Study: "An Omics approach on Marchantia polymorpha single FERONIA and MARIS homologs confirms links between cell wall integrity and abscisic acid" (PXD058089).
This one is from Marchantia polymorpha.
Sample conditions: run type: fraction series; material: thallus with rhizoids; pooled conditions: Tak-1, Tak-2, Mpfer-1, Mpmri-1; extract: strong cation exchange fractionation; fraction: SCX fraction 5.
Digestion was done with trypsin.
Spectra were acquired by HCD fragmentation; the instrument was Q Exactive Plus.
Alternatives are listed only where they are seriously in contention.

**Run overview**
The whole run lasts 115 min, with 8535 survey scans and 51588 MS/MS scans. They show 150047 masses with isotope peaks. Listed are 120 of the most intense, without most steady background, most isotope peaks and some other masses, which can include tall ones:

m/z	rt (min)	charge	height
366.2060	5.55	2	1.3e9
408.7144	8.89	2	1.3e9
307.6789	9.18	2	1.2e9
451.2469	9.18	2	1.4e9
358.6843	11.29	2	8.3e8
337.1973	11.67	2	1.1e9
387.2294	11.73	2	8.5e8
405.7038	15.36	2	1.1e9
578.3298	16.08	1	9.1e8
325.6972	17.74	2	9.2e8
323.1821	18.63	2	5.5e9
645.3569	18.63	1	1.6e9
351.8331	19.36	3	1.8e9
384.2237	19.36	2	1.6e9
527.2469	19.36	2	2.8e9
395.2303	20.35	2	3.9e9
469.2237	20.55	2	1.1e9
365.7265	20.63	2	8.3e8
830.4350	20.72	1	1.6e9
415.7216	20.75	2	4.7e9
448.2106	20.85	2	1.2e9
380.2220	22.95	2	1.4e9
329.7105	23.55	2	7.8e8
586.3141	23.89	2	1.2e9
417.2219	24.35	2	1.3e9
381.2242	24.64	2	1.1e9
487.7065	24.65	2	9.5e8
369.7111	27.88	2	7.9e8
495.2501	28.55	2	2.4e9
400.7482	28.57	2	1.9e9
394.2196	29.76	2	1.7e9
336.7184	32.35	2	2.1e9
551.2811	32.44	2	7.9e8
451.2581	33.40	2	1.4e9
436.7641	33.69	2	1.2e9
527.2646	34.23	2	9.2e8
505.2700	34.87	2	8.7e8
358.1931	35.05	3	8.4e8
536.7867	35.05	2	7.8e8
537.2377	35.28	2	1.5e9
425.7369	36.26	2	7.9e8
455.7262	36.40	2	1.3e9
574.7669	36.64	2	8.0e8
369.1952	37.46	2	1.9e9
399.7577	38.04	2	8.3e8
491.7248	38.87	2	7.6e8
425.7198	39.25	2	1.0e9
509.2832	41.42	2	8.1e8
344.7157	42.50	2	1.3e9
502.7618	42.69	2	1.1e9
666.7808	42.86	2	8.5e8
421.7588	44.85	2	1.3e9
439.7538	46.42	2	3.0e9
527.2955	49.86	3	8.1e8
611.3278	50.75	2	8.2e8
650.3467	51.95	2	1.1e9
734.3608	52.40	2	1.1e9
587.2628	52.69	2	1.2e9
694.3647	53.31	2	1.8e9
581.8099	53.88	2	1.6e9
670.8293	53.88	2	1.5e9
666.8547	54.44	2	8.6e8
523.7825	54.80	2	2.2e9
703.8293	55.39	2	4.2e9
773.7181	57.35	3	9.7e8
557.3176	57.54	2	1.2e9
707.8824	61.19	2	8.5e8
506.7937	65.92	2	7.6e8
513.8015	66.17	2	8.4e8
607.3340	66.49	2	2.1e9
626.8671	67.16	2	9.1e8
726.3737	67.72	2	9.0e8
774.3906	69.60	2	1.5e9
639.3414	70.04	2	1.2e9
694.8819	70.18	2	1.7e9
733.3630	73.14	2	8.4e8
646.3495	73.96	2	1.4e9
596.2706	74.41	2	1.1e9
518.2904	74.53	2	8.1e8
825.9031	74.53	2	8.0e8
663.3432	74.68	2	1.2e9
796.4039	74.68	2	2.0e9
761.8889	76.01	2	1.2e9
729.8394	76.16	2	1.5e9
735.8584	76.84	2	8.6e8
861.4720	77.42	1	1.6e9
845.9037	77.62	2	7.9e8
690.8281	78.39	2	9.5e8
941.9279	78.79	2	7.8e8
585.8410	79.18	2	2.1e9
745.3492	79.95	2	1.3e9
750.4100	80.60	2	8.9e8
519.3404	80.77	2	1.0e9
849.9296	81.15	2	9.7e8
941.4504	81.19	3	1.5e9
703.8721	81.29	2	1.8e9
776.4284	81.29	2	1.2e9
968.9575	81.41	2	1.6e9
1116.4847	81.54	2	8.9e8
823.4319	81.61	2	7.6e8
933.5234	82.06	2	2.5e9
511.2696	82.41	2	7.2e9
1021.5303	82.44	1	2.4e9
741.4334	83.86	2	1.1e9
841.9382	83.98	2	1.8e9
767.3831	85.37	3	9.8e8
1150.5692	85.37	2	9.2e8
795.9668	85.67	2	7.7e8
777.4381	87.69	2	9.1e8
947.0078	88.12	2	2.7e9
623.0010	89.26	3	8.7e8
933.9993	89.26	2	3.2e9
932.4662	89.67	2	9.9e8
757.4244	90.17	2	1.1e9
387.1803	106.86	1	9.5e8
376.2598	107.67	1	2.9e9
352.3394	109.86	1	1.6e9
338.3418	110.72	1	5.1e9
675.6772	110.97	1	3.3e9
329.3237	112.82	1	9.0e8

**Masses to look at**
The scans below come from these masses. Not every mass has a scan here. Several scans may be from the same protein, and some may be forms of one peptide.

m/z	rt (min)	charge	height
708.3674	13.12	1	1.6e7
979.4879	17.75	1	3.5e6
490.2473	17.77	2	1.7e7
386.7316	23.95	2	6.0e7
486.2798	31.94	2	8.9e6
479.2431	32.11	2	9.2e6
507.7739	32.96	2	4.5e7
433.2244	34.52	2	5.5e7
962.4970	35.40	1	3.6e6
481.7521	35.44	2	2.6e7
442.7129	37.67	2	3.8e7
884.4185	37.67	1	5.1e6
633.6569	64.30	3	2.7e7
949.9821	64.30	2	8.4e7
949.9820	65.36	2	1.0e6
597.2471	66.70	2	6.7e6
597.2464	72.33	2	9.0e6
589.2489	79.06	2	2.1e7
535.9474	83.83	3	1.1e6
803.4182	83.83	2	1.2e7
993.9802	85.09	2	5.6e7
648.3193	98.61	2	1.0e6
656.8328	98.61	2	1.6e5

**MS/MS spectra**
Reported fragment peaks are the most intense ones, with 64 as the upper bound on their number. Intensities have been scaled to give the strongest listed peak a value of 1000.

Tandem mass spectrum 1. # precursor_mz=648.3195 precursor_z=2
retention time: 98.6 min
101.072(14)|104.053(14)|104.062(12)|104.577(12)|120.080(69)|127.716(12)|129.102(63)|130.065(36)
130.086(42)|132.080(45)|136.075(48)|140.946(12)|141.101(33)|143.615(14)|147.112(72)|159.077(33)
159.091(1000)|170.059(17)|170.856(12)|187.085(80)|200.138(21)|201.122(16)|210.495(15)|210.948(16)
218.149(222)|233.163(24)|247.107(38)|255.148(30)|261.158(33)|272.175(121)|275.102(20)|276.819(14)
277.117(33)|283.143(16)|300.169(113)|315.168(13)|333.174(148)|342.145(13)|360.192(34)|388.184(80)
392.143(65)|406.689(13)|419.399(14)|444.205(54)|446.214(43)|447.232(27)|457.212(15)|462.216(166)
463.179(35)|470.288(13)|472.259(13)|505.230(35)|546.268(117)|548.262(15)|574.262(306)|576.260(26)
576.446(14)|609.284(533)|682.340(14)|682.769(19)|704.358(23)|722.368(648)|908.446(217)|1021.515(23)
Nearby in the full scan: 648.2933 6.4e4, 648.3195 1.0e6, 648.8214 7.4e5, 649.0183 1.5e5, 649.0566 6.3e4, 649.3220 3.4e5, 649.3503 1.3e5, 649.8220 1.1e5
Shortlist:
  (-17.03)-QYLWLFEDAK [very strong]
Fragment ions: 101.072 = Imm-Q, 120.080 = Imm-F, 129.102 = y1-H2O, 130.086 = y1-NH3, 136.075 = Imm-Y, 147.112 = y1, 159.091 = Imm-W, 200.138 = y2-H2O, 201.122 = y2-NH3, 218.149 = y2, 233.163 = LF-CO internal, 247.107 = a2, 261.158 = LF internal, 272.175 = LW-CO internal, 275.102 = b2, 277.117 = FE internal, 300.169 = LW internal, 315.168 = y3-H2O, 333.174 = y3, 360.192 = a3, 388.184 = b3, 392.143 = FED internal, 444.205 = y4-H2O, 446.214 = y7-NH3 2+, 462.216 = y4, 463.179 = FEDA internal, 505.230 = LFED internal, 546.268 = a4, 574.262 = b4, 609.284 = y5, 704.358 = y6-H2O, 722.368 = y6, 908.446 = y7

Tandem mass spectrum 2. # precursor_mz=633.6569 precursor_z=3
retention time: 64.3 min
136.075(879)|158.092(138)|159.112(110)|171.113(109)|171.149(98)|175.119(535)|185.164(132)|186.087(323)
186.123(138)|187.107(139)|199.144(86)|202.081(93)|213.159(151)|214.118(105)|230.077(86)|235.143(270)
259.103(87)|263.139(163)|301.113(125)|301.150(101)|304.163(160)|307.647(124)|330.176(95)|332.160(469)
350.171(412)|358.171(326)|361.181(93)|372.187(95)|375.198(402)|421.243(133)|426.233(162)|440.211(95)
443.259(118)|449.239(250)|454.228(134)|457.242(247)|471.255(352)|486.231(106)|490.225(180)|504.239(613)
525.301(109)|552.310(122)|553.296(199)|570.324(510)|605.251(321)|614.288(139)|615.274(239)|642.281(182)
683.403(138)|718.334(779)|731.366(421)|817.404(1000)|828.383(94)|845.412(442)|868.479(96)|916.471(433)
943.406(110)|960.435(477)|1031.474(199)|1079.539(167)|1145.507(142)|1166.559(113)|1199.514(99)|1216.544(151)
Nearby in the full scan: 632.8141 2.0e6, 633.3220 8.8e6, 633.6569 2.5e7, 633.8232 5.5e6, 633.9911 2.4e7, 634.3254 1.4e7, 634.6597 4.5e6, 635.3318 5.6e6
Shortlist:
  IGSNVVIANADNVQEAER [very strong]
Fragment ions: 158.092 = y1-NH3, 171.113 = b2, 171.149 = VV-CO internal, 175.119 = y1, 185.164 = VI-CO internal, 186.087 = AN internal, 186.123 = NV-CO internal, 199.144 = VV internal, 202.081 = SN internal, 213.159 = VI internal, 214.118 = NV internal, 230.077 = DN internal, 259.103 = GSN internal, 301.113 = NAD internal, 301.150 = SNV internal, 304.163 = y2, 307.647 = y5-H2O 2+, 358.171 = y3-NH3, 372.187 = b4, 375.198 = y3, 443.259 = a5, 454.228 = b5-NH3, 471.255 = b5, 486.231 = y4-H2O, 504.239 = y4, 552.310 = b6-H2O, 553.296 = b6-NH3, 570.324 = b6, 614.288 = y5-H2O, 615.274 = y5-NH3, 683.403 = b7, 731.366 = y6, 828.383 = y7-NH3, 845.412 = y7, 868.479 = b9, 943.406 = y8-NH3, 960.435 = y8, 1031.474 = y9, 1145.507 = y10, 1216.544 = y11
Probable second peptide in the scan: VSYVVLDEADR/2 at m/z 633.32, with 187.107 = b2, 350.171 = b3, 361.181 = y3, 449.239 = b4, 490.225 = y4, 605.251 = y5, 718.334 = y6, 817.404 = y7, 916.471 = y8, 1079.539 = y9, 1166.559 = y10

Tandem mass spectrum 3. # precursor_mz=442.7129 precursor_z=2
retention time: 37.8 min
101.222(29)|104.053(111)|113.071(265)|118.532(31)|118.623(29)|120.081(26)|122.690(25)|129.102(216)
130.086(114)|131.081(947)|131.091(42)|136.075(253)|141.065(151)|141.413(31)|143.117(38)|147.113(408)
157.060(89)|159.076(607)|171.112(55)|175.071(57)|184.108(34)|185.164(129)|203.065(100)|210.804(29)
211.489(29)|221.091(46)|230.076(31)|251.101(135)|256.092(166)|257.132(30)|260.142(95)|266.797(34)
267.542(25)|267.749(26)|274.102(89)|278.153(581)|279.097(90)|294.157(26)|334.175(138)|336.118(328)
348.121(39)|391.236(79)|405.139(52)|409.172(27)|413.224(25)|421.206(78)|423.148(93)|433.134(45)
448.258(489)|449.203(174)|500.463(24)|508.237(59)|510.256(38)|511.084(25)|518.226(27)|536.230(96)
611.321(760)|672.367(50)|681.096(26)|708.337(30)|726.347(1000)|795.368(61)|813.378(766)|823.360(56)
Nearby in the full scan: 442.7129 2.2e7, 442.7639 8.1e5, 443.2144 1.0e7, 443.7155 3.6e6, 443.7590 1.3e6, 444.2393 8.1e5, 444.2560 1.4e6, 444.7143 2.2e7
Shortlist:
  ASDYGLMK [very strong]
Fragment ions: 104.053 = Imm-M, 129.102 = y1-H2O, 130.086 = y1-NH3, 131.081 = a2, 136.075 = Imm-Y, 141.065 = b2-H2O, 143.117 = GL-CO internal, 147.113 = y1, 159.076 = b2, 171.112 = GL internal, 175.071 = SD-CO internal, 203.065 = SD internal, 221.091 = YG internal, 251.101 = DY-CO internal, 256.092 = b3-H2O, 260.142 = y2-H2O, 274.102 = b3, 278.153 = y2, 279.097 = DY internal, 334.175 = YGL internal, 336.118 = DYG internal, 391.236 = y3, 423.148 = SDYG internal, 448.258 = y4, 449.203 = DYGL internal, 611.321 = y5, 708.337 = y6-H2O, 726.347 = y6, 795.368 = y7-H2O, 813.378 = y7

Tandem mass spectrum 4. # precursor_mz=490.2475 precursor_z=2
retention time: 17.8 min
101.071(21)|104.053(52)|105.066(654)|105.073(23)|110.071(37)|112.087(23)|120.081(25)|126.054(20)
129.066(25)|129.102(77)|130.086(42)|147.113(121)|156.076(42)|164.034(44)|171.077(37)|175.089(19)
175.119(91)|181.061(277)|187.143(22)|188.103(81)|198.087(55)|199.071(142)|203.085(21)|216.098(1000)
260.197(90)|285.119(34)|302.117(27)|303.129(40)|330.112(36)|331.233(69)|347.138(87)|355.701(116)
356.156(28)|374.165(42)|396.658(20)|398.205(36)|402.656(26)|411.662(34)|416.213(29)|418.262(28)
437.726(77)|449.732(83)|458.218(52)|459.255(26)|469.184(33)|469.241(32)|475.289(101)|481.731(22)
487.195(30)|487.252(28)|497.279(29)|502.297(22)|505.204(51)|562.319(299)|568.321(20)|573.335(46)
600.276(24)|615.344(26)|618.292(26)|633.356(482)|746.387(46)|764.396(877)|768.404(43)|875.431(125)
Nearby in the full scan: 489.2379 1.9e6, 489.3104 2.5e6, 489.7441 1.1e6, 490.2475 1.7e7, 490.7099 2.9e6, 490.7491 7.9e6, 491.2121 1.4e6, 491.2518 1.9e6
Shortlist:
  SQMASGSALK [very strong]
Fragment ions: 101.071 = Imm-Q, 104.053 = Imm-M, 129.102 = y1-H2O, 130.086 = y1-NH3, 147.113 = y1, 175.089 = MA-CO internal, 188.103 = a2, 198.087 = b2-H2O, 199.071 = b2-NH3, 203.085 = MA internal, 216.098 = b2, 260.197 = y2, 303.129 = ASGS internal, 330.112 = b3-NH3, 331.233 = y3, 347.138 = b3, 418.262 = y4, 437.726 = y9-H2O 2+, 475.289 = y5, 481.731 = prec-NH3 2+, 487.195 = b5-H2O, 505.204 = b5, 562.319 = y6, 615.344 = y7-H2O, 633.356 = y7, 746.387 = y8-H2O, 764.396 = y8, 875.431 = y9-NH3

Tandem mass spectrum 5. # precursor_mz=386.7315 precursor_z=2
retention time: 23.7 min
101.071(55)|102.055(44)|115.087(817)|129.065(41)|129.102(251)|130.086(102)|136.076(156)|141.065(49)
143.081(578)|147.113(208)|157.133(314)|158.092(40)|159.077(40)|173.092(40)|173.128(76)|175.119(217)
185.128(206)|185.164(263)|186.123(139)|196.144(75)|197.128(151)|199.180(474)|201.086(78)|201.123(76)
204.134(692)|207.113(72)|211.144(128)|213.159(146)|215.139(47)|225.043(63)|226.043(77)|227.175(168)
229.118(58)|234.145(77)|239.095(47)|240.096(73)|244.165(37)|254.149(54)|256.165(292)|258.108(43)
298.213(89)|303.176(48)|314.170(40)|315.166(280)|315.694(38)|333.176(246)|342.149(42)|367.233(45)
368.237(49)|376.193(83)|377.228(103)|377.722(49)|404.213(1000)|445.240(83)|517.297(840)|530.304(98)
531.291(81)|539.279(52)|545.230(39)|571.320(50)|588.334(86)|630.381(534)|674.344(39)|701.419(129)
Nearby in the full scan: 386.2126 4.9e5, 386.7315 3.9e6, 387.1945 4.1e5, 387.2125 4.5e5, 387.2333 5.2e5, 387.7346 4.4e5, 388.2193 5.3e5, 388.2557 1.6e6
Shortlist:
  AALIAEGK [very strong]
Fragment ions: 102.055 = Imm-E, 115.087 = a2, 129.102 = y1-H2O, 130.086 = y1-NH3, 143.081 = b2, 147.113 = y1, 157.133 = AL-CO internal, 173.092 = AE-CO internal, 185.128 = AL internal, 186.123 = y2-H2O, 199.180 = LI-CO internal, 201.086 = AE internal, 204.134 = y2, 227.175 = LI internal, 240.096 = AEG-H2O internal, 256.165 = b3, 258.108 = AEG internal, 298.213 = ALI internal, 314.170 = IAE internal, 315.166 = y3-H2O, 315.694 = y6 2+, 333.176 = y3, 377.722 = prec-H2O 2+, 404.213 = y4, 517.297 = y5, 630.381 = y6, 701.419 = y7

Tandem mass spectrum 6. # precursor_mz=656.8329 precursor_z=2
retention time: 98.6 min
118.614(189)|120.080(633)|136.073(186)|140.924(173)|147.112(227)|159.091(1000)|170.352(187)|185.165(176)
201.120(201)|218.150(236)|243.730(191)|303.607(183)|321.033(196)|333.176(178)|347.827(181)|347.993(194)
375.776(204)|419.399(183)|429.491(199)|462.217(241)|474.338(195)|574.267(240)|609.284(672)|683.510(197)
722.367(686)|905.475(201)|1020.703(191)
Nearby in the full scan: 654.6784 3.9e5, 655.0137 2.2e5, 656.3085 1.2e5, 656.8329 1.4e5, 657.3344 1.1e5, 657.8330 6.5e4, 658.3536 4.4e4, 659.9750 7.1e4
Relative to scan 1, the neutral mass is about 17.03 Da heavier. Shared peaks include scan 1's y1, y2, y3, y4, y5 and y6.
Shortlist:
  QYLWLFEDAK [very strong]
Fragment ions: 120.080 = Imm-F, 136.073 = Imm-Y, 147.112 = y1, 159.091 = Imm-W, 201.120 = y2-NH3, 218.150 = y2, 333.176 = y3, 462.217 = y4, 574.267 = b4-NH3, 609.284 = y5, 722.367 = y6

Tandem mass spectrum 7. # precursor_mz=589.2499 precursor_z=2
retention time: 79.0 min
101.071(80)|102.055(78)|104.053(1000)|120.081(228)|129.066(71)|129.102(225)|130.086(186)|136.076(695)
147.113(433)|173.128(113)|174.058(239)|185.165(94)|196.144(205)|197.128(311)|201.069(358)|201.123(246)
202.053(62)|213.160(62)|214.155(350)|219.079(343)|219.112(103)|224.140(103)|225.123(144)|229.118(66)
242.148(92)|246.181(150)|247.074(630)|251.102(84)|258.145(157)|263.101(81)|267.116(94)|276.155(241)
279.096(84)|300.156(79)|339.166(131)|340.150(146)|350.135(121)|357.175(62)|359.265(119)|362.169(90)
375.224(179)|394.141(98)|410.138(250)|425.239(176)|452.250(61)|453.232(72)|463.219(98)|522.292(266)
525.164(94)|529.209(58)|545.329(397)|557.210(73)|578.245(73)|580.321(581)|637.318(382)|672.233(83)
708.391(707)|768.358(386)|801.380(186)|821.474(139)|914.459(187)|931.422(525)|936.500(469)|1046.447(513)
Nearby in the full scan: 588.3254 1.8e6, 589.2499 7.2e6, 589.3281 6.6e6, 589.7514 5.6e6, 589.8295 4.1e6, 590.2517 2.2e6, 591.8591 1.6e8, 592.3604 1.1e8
Shortlist:
  MDYMDFVEK [very strong]
Fragment ions: 102.055 = Imm-E, 104.053 = Imm-M, 120.081 = Imm-F, 129.102 = y1-H2O, 130.086 = y1-NH3, 136.076 = Imm-Y, 147.113 = y1, 201.123 = VE-CO internal, 219.079 = a2, 229.118 = VE internal, 247.074 = b2, 251.102 = DY-CO internal, 258.145 = y2-H2O, 263.101 = DF internal, 276.155 = y2, 279.096 = DY internal, 362.169 = DFV internal, 375.224 = y3, 394.141 = MDF internal, 410.138 = b3, 522.292 = y4, 525.164 = DYMD internal, 637.318 = y5, 768.358 = y6, 931.422 = y7, 1046.447 = y8
Probable second peptide in the scan: QLDIYGELVK/2 at m/z 589.33, with 242.148 = b2, 246.181 = y2, 357.175 = b3, 359.265 = y3, 545.329 = y5, 708.391 = y6, 821.474 = y7, 936.500 = y8

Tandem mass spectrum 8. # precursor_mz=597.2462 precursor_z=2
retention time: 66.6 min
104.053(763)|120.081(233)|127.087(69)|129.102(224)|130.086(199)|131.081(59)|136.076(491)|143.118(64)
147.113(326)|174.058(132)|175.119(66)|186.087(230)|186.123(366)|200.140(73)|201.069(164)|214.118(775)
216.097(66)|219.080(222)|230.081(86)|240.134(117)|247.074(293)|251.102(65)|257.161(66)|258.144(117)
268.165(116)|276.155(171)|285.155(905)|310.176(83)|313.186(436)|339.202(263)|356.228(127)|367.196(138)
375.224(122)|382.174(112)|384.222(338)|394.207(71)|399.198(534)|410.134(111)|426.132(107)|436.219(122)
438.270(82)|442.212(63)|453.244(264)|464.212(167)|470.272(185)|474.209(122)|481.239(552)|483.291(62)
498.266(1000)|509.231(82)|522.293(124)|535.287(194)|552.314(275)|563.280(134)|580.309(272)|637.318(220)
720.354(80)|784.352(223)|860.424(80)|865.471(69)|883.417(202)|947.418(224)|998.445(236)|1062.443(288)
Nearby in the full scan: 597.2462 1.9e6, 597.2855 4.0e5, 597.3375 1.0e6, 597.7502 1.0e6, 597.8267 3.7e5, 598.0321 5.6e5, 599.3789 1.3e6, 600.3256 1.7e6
Against scan 7, the neutral mass is about 15.99 Da heavier. Recurring here: scan 7's b2, b3, y1, y2, y3, y4 and y5. Moved by the same mass: scan 7's y6 to 784.352, y7 to 947.418, y8 to 1062.443.
Shortlist:
  MDYM(+15.99)DFVEK [very strong]
Fragment ions: 104.053 = Imm-M, 120.081 = Imm-F, 129.102 = y1-H2O, 130.086 = y1-NH3, 136.076 = Imm-Y, 147.113 = y1, 219.080 = a2, 247.074 = b2, 258.144 = y2-H2O, 276.155 = y2, 375.224 = y3, 410.134 = b3, 426.132 = DYM(+15.99) internal, 442.212 = y7-CH4SO 2+, 474.209 = y7 2+, 522.293 = y4, 637.318 = y5, 720.354 = y6-CH4SO, 784.352 = y6, 883.417 = y7-CH4SO, 947.418 = y7, 998.445 = y8-CH4SO, 1062.443 = y8

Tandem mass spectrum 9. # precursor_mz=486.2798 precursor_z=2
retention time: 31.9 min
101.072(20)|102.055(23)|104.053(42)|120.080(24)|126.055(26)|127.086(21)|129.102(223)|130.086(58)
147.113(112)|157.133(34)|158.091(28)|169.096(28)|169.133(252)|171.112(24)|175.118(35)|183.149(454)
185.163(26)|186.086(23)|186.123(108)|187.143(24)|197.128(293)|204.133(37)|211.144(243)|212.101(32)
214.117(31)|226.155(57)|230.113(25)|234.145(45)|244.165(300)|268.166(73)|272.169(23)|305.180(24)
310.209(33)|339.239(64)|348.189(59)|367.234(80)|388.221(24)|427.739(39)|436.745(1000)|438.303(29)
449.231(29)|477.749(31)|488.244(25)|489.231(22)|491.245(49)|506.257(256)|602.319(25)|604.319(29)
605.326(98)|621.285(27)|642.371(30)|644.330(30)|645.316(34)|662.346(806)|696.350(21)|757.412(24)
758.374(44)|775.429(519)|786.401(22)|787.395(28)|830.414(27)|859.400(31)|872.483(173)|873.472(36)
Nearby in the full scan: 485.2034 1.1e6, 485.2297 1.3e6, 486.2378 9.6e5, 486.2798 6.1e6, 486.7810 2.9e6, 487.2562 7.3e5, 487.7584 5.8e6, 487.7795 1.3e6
Shortlist:
  VPLGVGTNSK [very strong]
Fragment ions: 129.102 = y1-H2O, 130.086 = y1-NH3, 147.113 = y1, 169.133 = a2, 171.112 = LG internal, 183.149 = PL-CO internal, 197.128 = b2, 211.144 = PL internal, 214.117 = GVG internal, 234.145 = y2, 268.166 = PLG internal, 310.209 = b3, 339.239 = a4, 348.189 = y3, 367.234 = b4, 388.221 = y8 2+, 427.739 = y9-H2O 2+, 436.745 = y9 2+, 449.231 = y4, 488.244 = y5-H2O, 489.231 = y5-NH3, 506.257 = y5, 605.326 = y6, 644.330 = y7-H2O, 645.316 = y7-NH3, 662.346 = y7, 757.412 = y8-H2O, 775.429 = y8, 872.483 = y9

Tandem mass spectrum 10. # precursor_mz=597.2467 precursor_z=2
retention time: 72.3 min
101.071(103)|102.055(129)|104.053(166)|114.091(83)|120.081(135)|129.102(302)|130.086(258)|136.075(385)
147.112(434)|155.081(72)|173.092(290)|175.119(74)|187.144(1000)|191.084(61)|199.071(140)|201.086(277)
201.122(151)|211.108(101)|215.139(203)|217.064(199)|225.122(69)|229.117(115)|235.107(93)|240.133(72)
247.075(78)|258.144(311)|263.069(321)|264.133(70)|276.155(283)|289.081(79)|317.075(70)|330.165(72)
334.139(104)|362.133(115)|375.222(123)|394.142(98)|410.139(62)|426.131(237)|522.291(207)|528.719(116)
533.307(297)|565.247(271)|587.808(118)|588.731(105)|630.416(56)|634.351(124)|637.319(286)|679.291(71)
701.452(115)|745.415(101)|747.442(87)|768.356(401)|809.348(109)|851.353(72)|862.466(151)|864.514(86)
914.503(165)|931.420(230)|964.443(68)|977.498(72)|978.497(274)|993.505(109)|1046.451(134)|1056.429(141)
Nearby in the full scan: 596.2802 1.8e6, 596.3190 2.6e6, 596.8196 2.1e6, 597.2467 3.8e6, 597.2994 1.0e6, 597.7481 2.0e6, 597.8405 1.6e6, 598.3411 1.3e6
The same precursor as scan 8, but 6 min later. A modification may sit on another residue here, which would move the fragments between the two sites. The peaks in common include scan 8's y1, y2, y3, y4 and y5.
Shortlist:
  M(+15.99)DYMDFVEK [very strong]
Fragment ions: 102.055 = Imm-E, 104.053 = Imm-M, 120.081 = Imm-F, 129.102 = y1-H2O, 130.086 = y1-NH3, 136.075 = Imm-Y, 147.112 = y1, 199.071 = b2-CH4SO, 258.144 = y2-H2O, 263.069 = b2, 276.155 = y2, 362.133 = b3-CH4SO, 375.222 = y3, 394.142 = MDF internal, 410.139 = DYM internal, 426.131 = b3, 522.291 = y4, 565.247 = prec-CH4SO 2+, 588.731 = prec-NH3 2+, 637.319 = y5, 768.356 = y6, 931.420 = y7, 1046.451 = y8

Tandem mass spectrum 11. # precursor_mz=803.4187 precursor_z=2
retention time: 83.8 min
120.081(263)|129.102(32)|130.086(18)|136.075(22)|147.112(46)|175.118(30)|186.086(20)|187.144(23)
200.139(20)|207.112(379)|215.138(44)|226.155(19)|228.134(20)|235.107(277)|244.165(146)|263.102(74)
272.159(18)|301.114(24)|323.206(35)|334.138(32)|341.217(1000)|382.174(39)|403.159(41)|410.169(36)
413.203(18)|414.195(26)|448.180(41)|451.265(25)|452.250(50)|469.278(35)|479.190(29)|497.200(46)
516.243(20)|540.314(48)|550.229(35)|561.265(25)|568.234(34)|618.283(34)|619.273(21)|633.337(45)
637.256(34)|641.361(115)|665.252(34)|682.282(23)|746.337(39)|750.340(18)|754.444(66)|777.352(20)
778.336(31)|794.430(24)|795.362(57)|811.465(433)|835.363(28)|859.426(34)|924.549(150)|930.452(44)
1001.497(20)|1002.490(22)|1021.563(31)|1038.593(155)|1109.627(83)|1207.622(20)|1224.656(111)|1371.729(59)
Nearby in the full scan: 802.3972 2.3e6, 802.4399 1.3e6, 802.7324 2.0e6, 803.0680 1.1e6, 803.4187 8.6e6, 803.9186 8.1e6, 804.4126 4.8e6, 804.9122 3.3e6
Shortlist:
  SFFDANLGLTAQPPK [very strong]
Fragment ions: 120.081 = Imm-F, 129.102 = y1-H2O, 130.086 = y1-NH3, 147.112 = y1, 186.086 = AN internal, 187.144 = LT-CO internal, 200.139 = NL-CO internal, 207.112 = a2, 215.138 = LT internal, 226.155 = y2-H2O, 228.134 = NL internal, 235.107 = b2, 244.165 = y2, 263.102 = FD internal, 272.159 = GLT internal, 301.114 = DAN internal, 323.206 = y3-H2O, 334.138 = FDA internal, 341.217 = y3, 382.174 = b3, 410.169 = FFD internal, 414.195 = DANL internal, 448.180 = FDAN internal, 451.265 = y4-H2O, 452.250 = y4-NH3, 469.278 = y4, 479.190 = b4-H2O, 497.200 = b4, 540.314 = y5, 550.229 = b5-H2O, 568.234 = b5, 641.361 = y6, 665.252 = b6-NH3, 682.282 = b6, 754.444 = y7, 777.352 = b7-H2O, 778.336 = b7-NH3, 795.362 = b7, 811.465 = y8, 835.363 = b8-NH3, 924.549 = y9, 1021.563 = y10-NH3, 1038.593 = y10, 1109.627 = y11, 1207.622 = y12-NH3, 1224.656 = y12, 1371.729 = y13

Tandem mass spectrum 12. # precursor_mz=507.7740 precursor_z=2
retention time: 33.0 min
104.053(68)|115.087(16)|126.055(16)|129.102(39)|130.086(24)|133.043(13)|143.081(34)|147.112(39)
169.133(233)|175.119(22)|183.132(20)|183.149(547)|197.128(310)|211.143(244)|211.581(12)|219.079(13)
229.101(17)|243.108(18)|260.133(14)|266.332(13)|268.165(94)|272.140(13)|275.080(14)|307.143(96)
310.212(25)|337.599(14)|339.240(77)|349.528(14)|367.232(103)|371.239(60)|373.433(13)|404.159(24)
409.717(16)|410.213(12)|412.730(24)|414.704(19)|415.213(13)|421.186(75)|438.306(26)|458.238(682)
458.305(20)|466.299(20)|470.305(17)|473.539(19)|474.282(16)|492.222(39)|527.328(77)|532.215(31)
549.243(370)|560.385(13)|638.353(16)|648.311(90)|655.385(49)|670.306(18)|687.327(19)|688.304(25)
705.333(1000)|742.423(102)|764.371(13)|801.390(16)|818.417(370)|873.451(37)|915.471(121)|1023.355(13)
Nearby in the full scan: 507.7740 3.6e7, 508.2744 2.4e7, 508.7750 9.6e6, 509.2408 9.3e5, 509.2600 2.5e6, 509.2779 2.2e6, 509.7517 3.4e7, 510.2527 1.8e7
Shortlist:
  VPIGVGANC(+57.02)K [very strong]
Fragment ions: 129.102 = y1-H2O, 130.086 = y1-NH3, 133.043 = Imm-C(cam), 147.112 = y1, 169.133 = a2, 183.149 = PI-CO internal, 197.128 = b2, 211.143 = PI internal, 243.108 = GAN internal, 268.165 = PIG internal, 275.080 = NC(+57.02) internal, 307.143 = y2, 310.212 = b3, 339.240 = a4, 367.232 = b4, 404.159 = y3-NH3, 421.186 = y3, 438.306 = a5, 458.238 = y9 2+, 466.299 = b5, 492.222 = y4, 532.215 = y5-NH3, 549.243 = y5, 648.311 = y6, 688.304 = y7-NH3, 705.333 = y7, 801.390 = y8-NH3, 818.417 = y8, 915.471 = y9

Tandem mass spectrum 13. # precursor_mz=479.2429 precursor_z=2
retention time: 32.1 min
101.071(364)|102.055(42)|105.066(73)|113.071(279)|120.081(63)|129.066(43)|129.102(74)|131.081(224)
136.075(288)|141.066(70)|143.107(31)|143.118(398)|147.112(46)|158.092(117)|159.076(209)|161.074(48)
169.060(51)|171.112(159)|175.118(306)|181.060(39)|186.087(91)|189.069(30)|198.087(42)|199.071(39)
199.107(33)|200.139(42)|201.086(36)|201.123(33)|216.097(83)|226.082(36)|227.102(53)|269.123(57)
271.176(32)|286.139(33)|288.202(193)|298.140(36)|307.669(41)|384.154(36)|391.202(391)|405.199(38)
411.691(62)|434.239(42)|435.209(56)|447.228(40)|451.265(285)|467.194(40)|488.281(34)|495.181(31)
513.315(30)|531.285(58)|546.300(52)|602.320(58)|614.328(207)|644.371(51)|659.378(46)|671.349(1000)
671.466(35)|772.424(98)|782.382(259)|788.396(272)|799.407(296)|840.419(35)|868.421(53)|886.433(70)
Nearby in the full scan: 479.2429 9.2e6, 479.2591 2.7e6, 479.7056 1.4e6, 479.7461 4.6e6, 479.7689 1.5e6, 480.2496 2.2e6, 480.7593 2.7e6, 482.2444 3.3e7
Shortlist:
  ASQGYYIR [very strong]
Fragment ions: 101.071 = Imm-Q, 131.081 = a2, 136.075 = Imm-Y, 141.066 = b2-H2O, 158.092 = y1-NH3, 159.076 = b2, 175.118 = y1, 186.087 = QG internal, 198.087 = SQ-H2O internal, 216.097 = SQ internal, 269.123 = b3-H2O, 271.176 = y2-NH3, 288.202 = y2, 307.669 = y4 2+, 384.154 = GYY internal, 434.239 = y3-NH3, 435.209 = y7-NH3 2+, 451.265 = y3, 614.328 = y4, 671.349 = y5, 782.382 = y6-NH3, 799.407 = y6, 868.421 = y7-H2O, 886.433 = y7

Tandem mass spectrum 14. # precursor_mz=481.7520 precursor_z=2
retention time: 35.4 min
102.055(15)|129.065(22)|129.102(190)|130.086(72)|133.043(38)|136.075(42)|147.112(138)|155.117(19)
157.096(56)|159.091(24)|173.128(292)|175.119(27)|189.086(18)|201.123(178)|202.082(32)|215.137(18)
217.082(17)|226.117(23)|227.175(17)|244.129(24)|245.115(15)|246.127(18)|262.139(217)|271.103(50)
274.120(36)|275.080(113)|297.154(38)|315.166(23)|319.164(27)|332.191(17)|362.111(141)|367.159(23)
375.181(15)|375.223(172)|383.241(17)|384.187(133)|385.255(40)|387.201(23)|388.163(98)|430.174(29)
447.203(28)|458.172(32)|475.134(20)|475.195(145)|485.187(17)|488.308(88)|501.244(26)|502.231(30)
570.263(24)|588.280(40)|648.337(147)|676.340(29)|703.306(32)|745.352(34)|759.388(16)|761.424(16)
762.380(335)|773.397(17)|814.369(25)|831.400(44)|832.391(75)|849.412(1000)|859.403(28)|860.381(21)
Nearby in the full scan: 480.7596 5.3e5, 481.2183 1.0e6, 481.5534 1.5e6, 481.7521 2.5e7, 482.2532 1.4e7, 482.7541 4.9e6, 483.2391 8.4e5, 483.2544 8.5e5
Shortlist:
  ISNC(+57.02)IIDK [very strong]
Fragment ions: 129.102 = y1-H2O, 130.086 = y1-NH3, 133.043 = Imm-C(cam), 147.112 = y1, 173.128 = a2, 201.123 = b2, 202.082 = SN internal, 227.175 = II internal, 244.129 = y2-H2O, 245.115 = y2-NH3, 246.127 = C(+57.02)I-CO internal, 262.139 = y2, 274.120 = C(+57.02)I internal, 275.080 = NC(+57.02) internal, 297.154 = b3-H2O, 315.166 = b3, 362.111 = SNC(+57.02) internal, 375.223 = y3, 388.163 = NC(+57.02)I internal, 447.203 = a4, 458.172 = b4-NH3, 475.195 = b4, 488.308 = y4, 501.244 = NC(+57.02)II internal, 502.231 = C(+57.02)IID internal, 570.263 = b5-H2O, 588.280 = b5, 648.337 = y5, 745.352 = y6-NH3, 762.380 = y6, 831.400 = y7-H2O, 832.391 = y7-NH3, 849.412 = y7

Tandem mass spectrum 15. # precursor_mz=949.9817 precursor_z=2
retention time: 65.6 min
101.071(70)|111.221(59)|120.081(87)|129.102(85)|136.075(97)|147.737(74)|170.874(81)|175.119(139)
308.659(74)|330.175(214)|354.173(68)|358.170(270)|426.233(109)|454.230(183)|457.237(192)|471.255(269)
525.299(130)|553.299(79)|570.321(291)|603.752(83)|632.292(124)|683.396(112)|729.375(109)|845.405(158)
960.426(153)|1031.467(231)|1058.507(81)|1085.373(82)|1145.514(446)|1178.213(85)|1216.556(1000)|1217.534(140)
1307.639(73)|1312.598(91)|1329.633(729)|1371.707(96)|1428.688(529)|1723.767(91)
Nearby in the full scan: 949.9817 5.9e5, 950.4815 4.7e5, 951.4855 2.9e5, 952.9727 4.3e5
Same neutral mass as scan 2, in a different charge state. The peaks in common include that scan's b6, b7, y1, y7, y8, y9, y10 and y11.
Shortlist:
  IGSNVVIANADNVQEAER [very strong]
Fragment ions: 101.071 = Imm-Q, 175.119 = y1, 354.173 = b4-H2O, 358.170 = y3-NH3, 454.230 = b5-NH3, 471.255 = b5, 553.299 = b6-NH3, 570.321 = b6, 632.292 = y5, 683.396 = b7, 845.405 = y7, 960.426 = y8, 1031.467 = y9, 1145.514 = y10, 1216.556 = y11, 1312.598 = y12-NH3, 1329.633 = y12, 1428.688 = y13

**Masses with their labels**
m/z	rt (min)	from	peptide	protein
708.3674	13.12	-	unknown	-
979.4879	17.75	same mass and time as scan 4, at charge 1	SQMASGSALK	glucose-1-phosphate adenylyltransferase (A0A176VWH1)
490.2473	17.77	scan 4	SQMASGSALK	glucose-1-phosphate adenylyltransferase (A0A176VWH1)
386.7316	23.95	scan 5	AALIAEGK	glucose-1-phosphate adenylyltransferase (A0A176VWH1)
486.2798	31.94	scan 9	VPLGVGTNSK	a variant or close relative of glucose-1-phosphate adenylyltransferase (A0A176VWH1)
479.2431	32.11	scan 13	ASQGYYIR	glucose-1-phosphate adenylyltransferase (A0A176VWH1)
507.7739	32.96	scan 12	VPIGVGANC(+57.02)K	glucose-1-phosphate adenylyltransferase (A0A176VWH1)
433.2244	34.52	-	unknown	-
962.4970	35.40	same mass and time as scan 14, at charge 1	ISNC(+57.02)IIDK	glucose-1-phosphate adenylyltransferase (A0A176VWH1)
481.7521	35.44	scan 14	ISNC(+57.02)IIDK	glucose-1-phosphate adenylyltransferase (A0A176VWH1)
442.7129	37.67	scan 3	ASDYGLMK	glucose-1-phosphate adenylyltransferase (A0A176VWH1)
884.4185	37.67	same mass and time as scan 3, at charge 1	ASDYGLMK	glucose-1-phosphate adenylyltransferase (A0A176VWH1)
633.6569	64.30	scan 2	IGSNVVIANADNVQEAER	glucose-1-phosphate adenylyltransferase (A0A176VWH1)
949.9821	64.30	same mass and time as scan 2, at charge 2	IGSNVVIANADNVQEAER	glucose-1-phosphate adenylyltransferase (A0A176VWH1)
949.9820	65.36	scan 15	IGSNVVIANADNVQEAER	glucose-1-phosphate adenylyltransferase (A0A176VWH1)
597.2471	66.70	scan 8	MDYM(+15.99)DFVEK	glucose-1-phosphate adenylyltransferase (A0A176VWH1)
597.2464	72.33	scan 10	M(+15.99)DYMDFVEK	glucose-1-phosphate adenylyltransferase (A0A176VWH1)
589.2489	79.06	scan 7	MDYMDFVEK	glucose-1-phosphate adenylyltransferase (A0A176VWH1)
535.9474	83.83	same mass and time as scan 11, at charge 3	SFFDANLGLTAQPPK	glucose-1-phosphate adenylyltransferase (A0A176VWH1)
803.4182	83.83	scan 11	SFFDANLGLTAQPPK	glucose-1-phosphate adenylyltransferase (A0A176VWH1)
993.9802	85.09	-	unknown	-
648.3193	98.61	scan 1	(-17.03)-QYLWLFEDAK	glucose-1-phosphate adenylyltransferase (A0A176VWH1)
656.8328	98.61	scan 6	QYLWLFEDAK	glucose-1-phosphate adenylyltransferase (A0A176VWH1)

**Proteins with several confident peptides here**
- Scans 1, 2, 3, 4, 5, 6, 7, 8, 9, 10, 11, 12, 13, 14 and 15: 11 peptides of glucose-1-phosphate adenylyltransferase (AXG93_4080s1120, A0A176VWH1) or of its close relatives.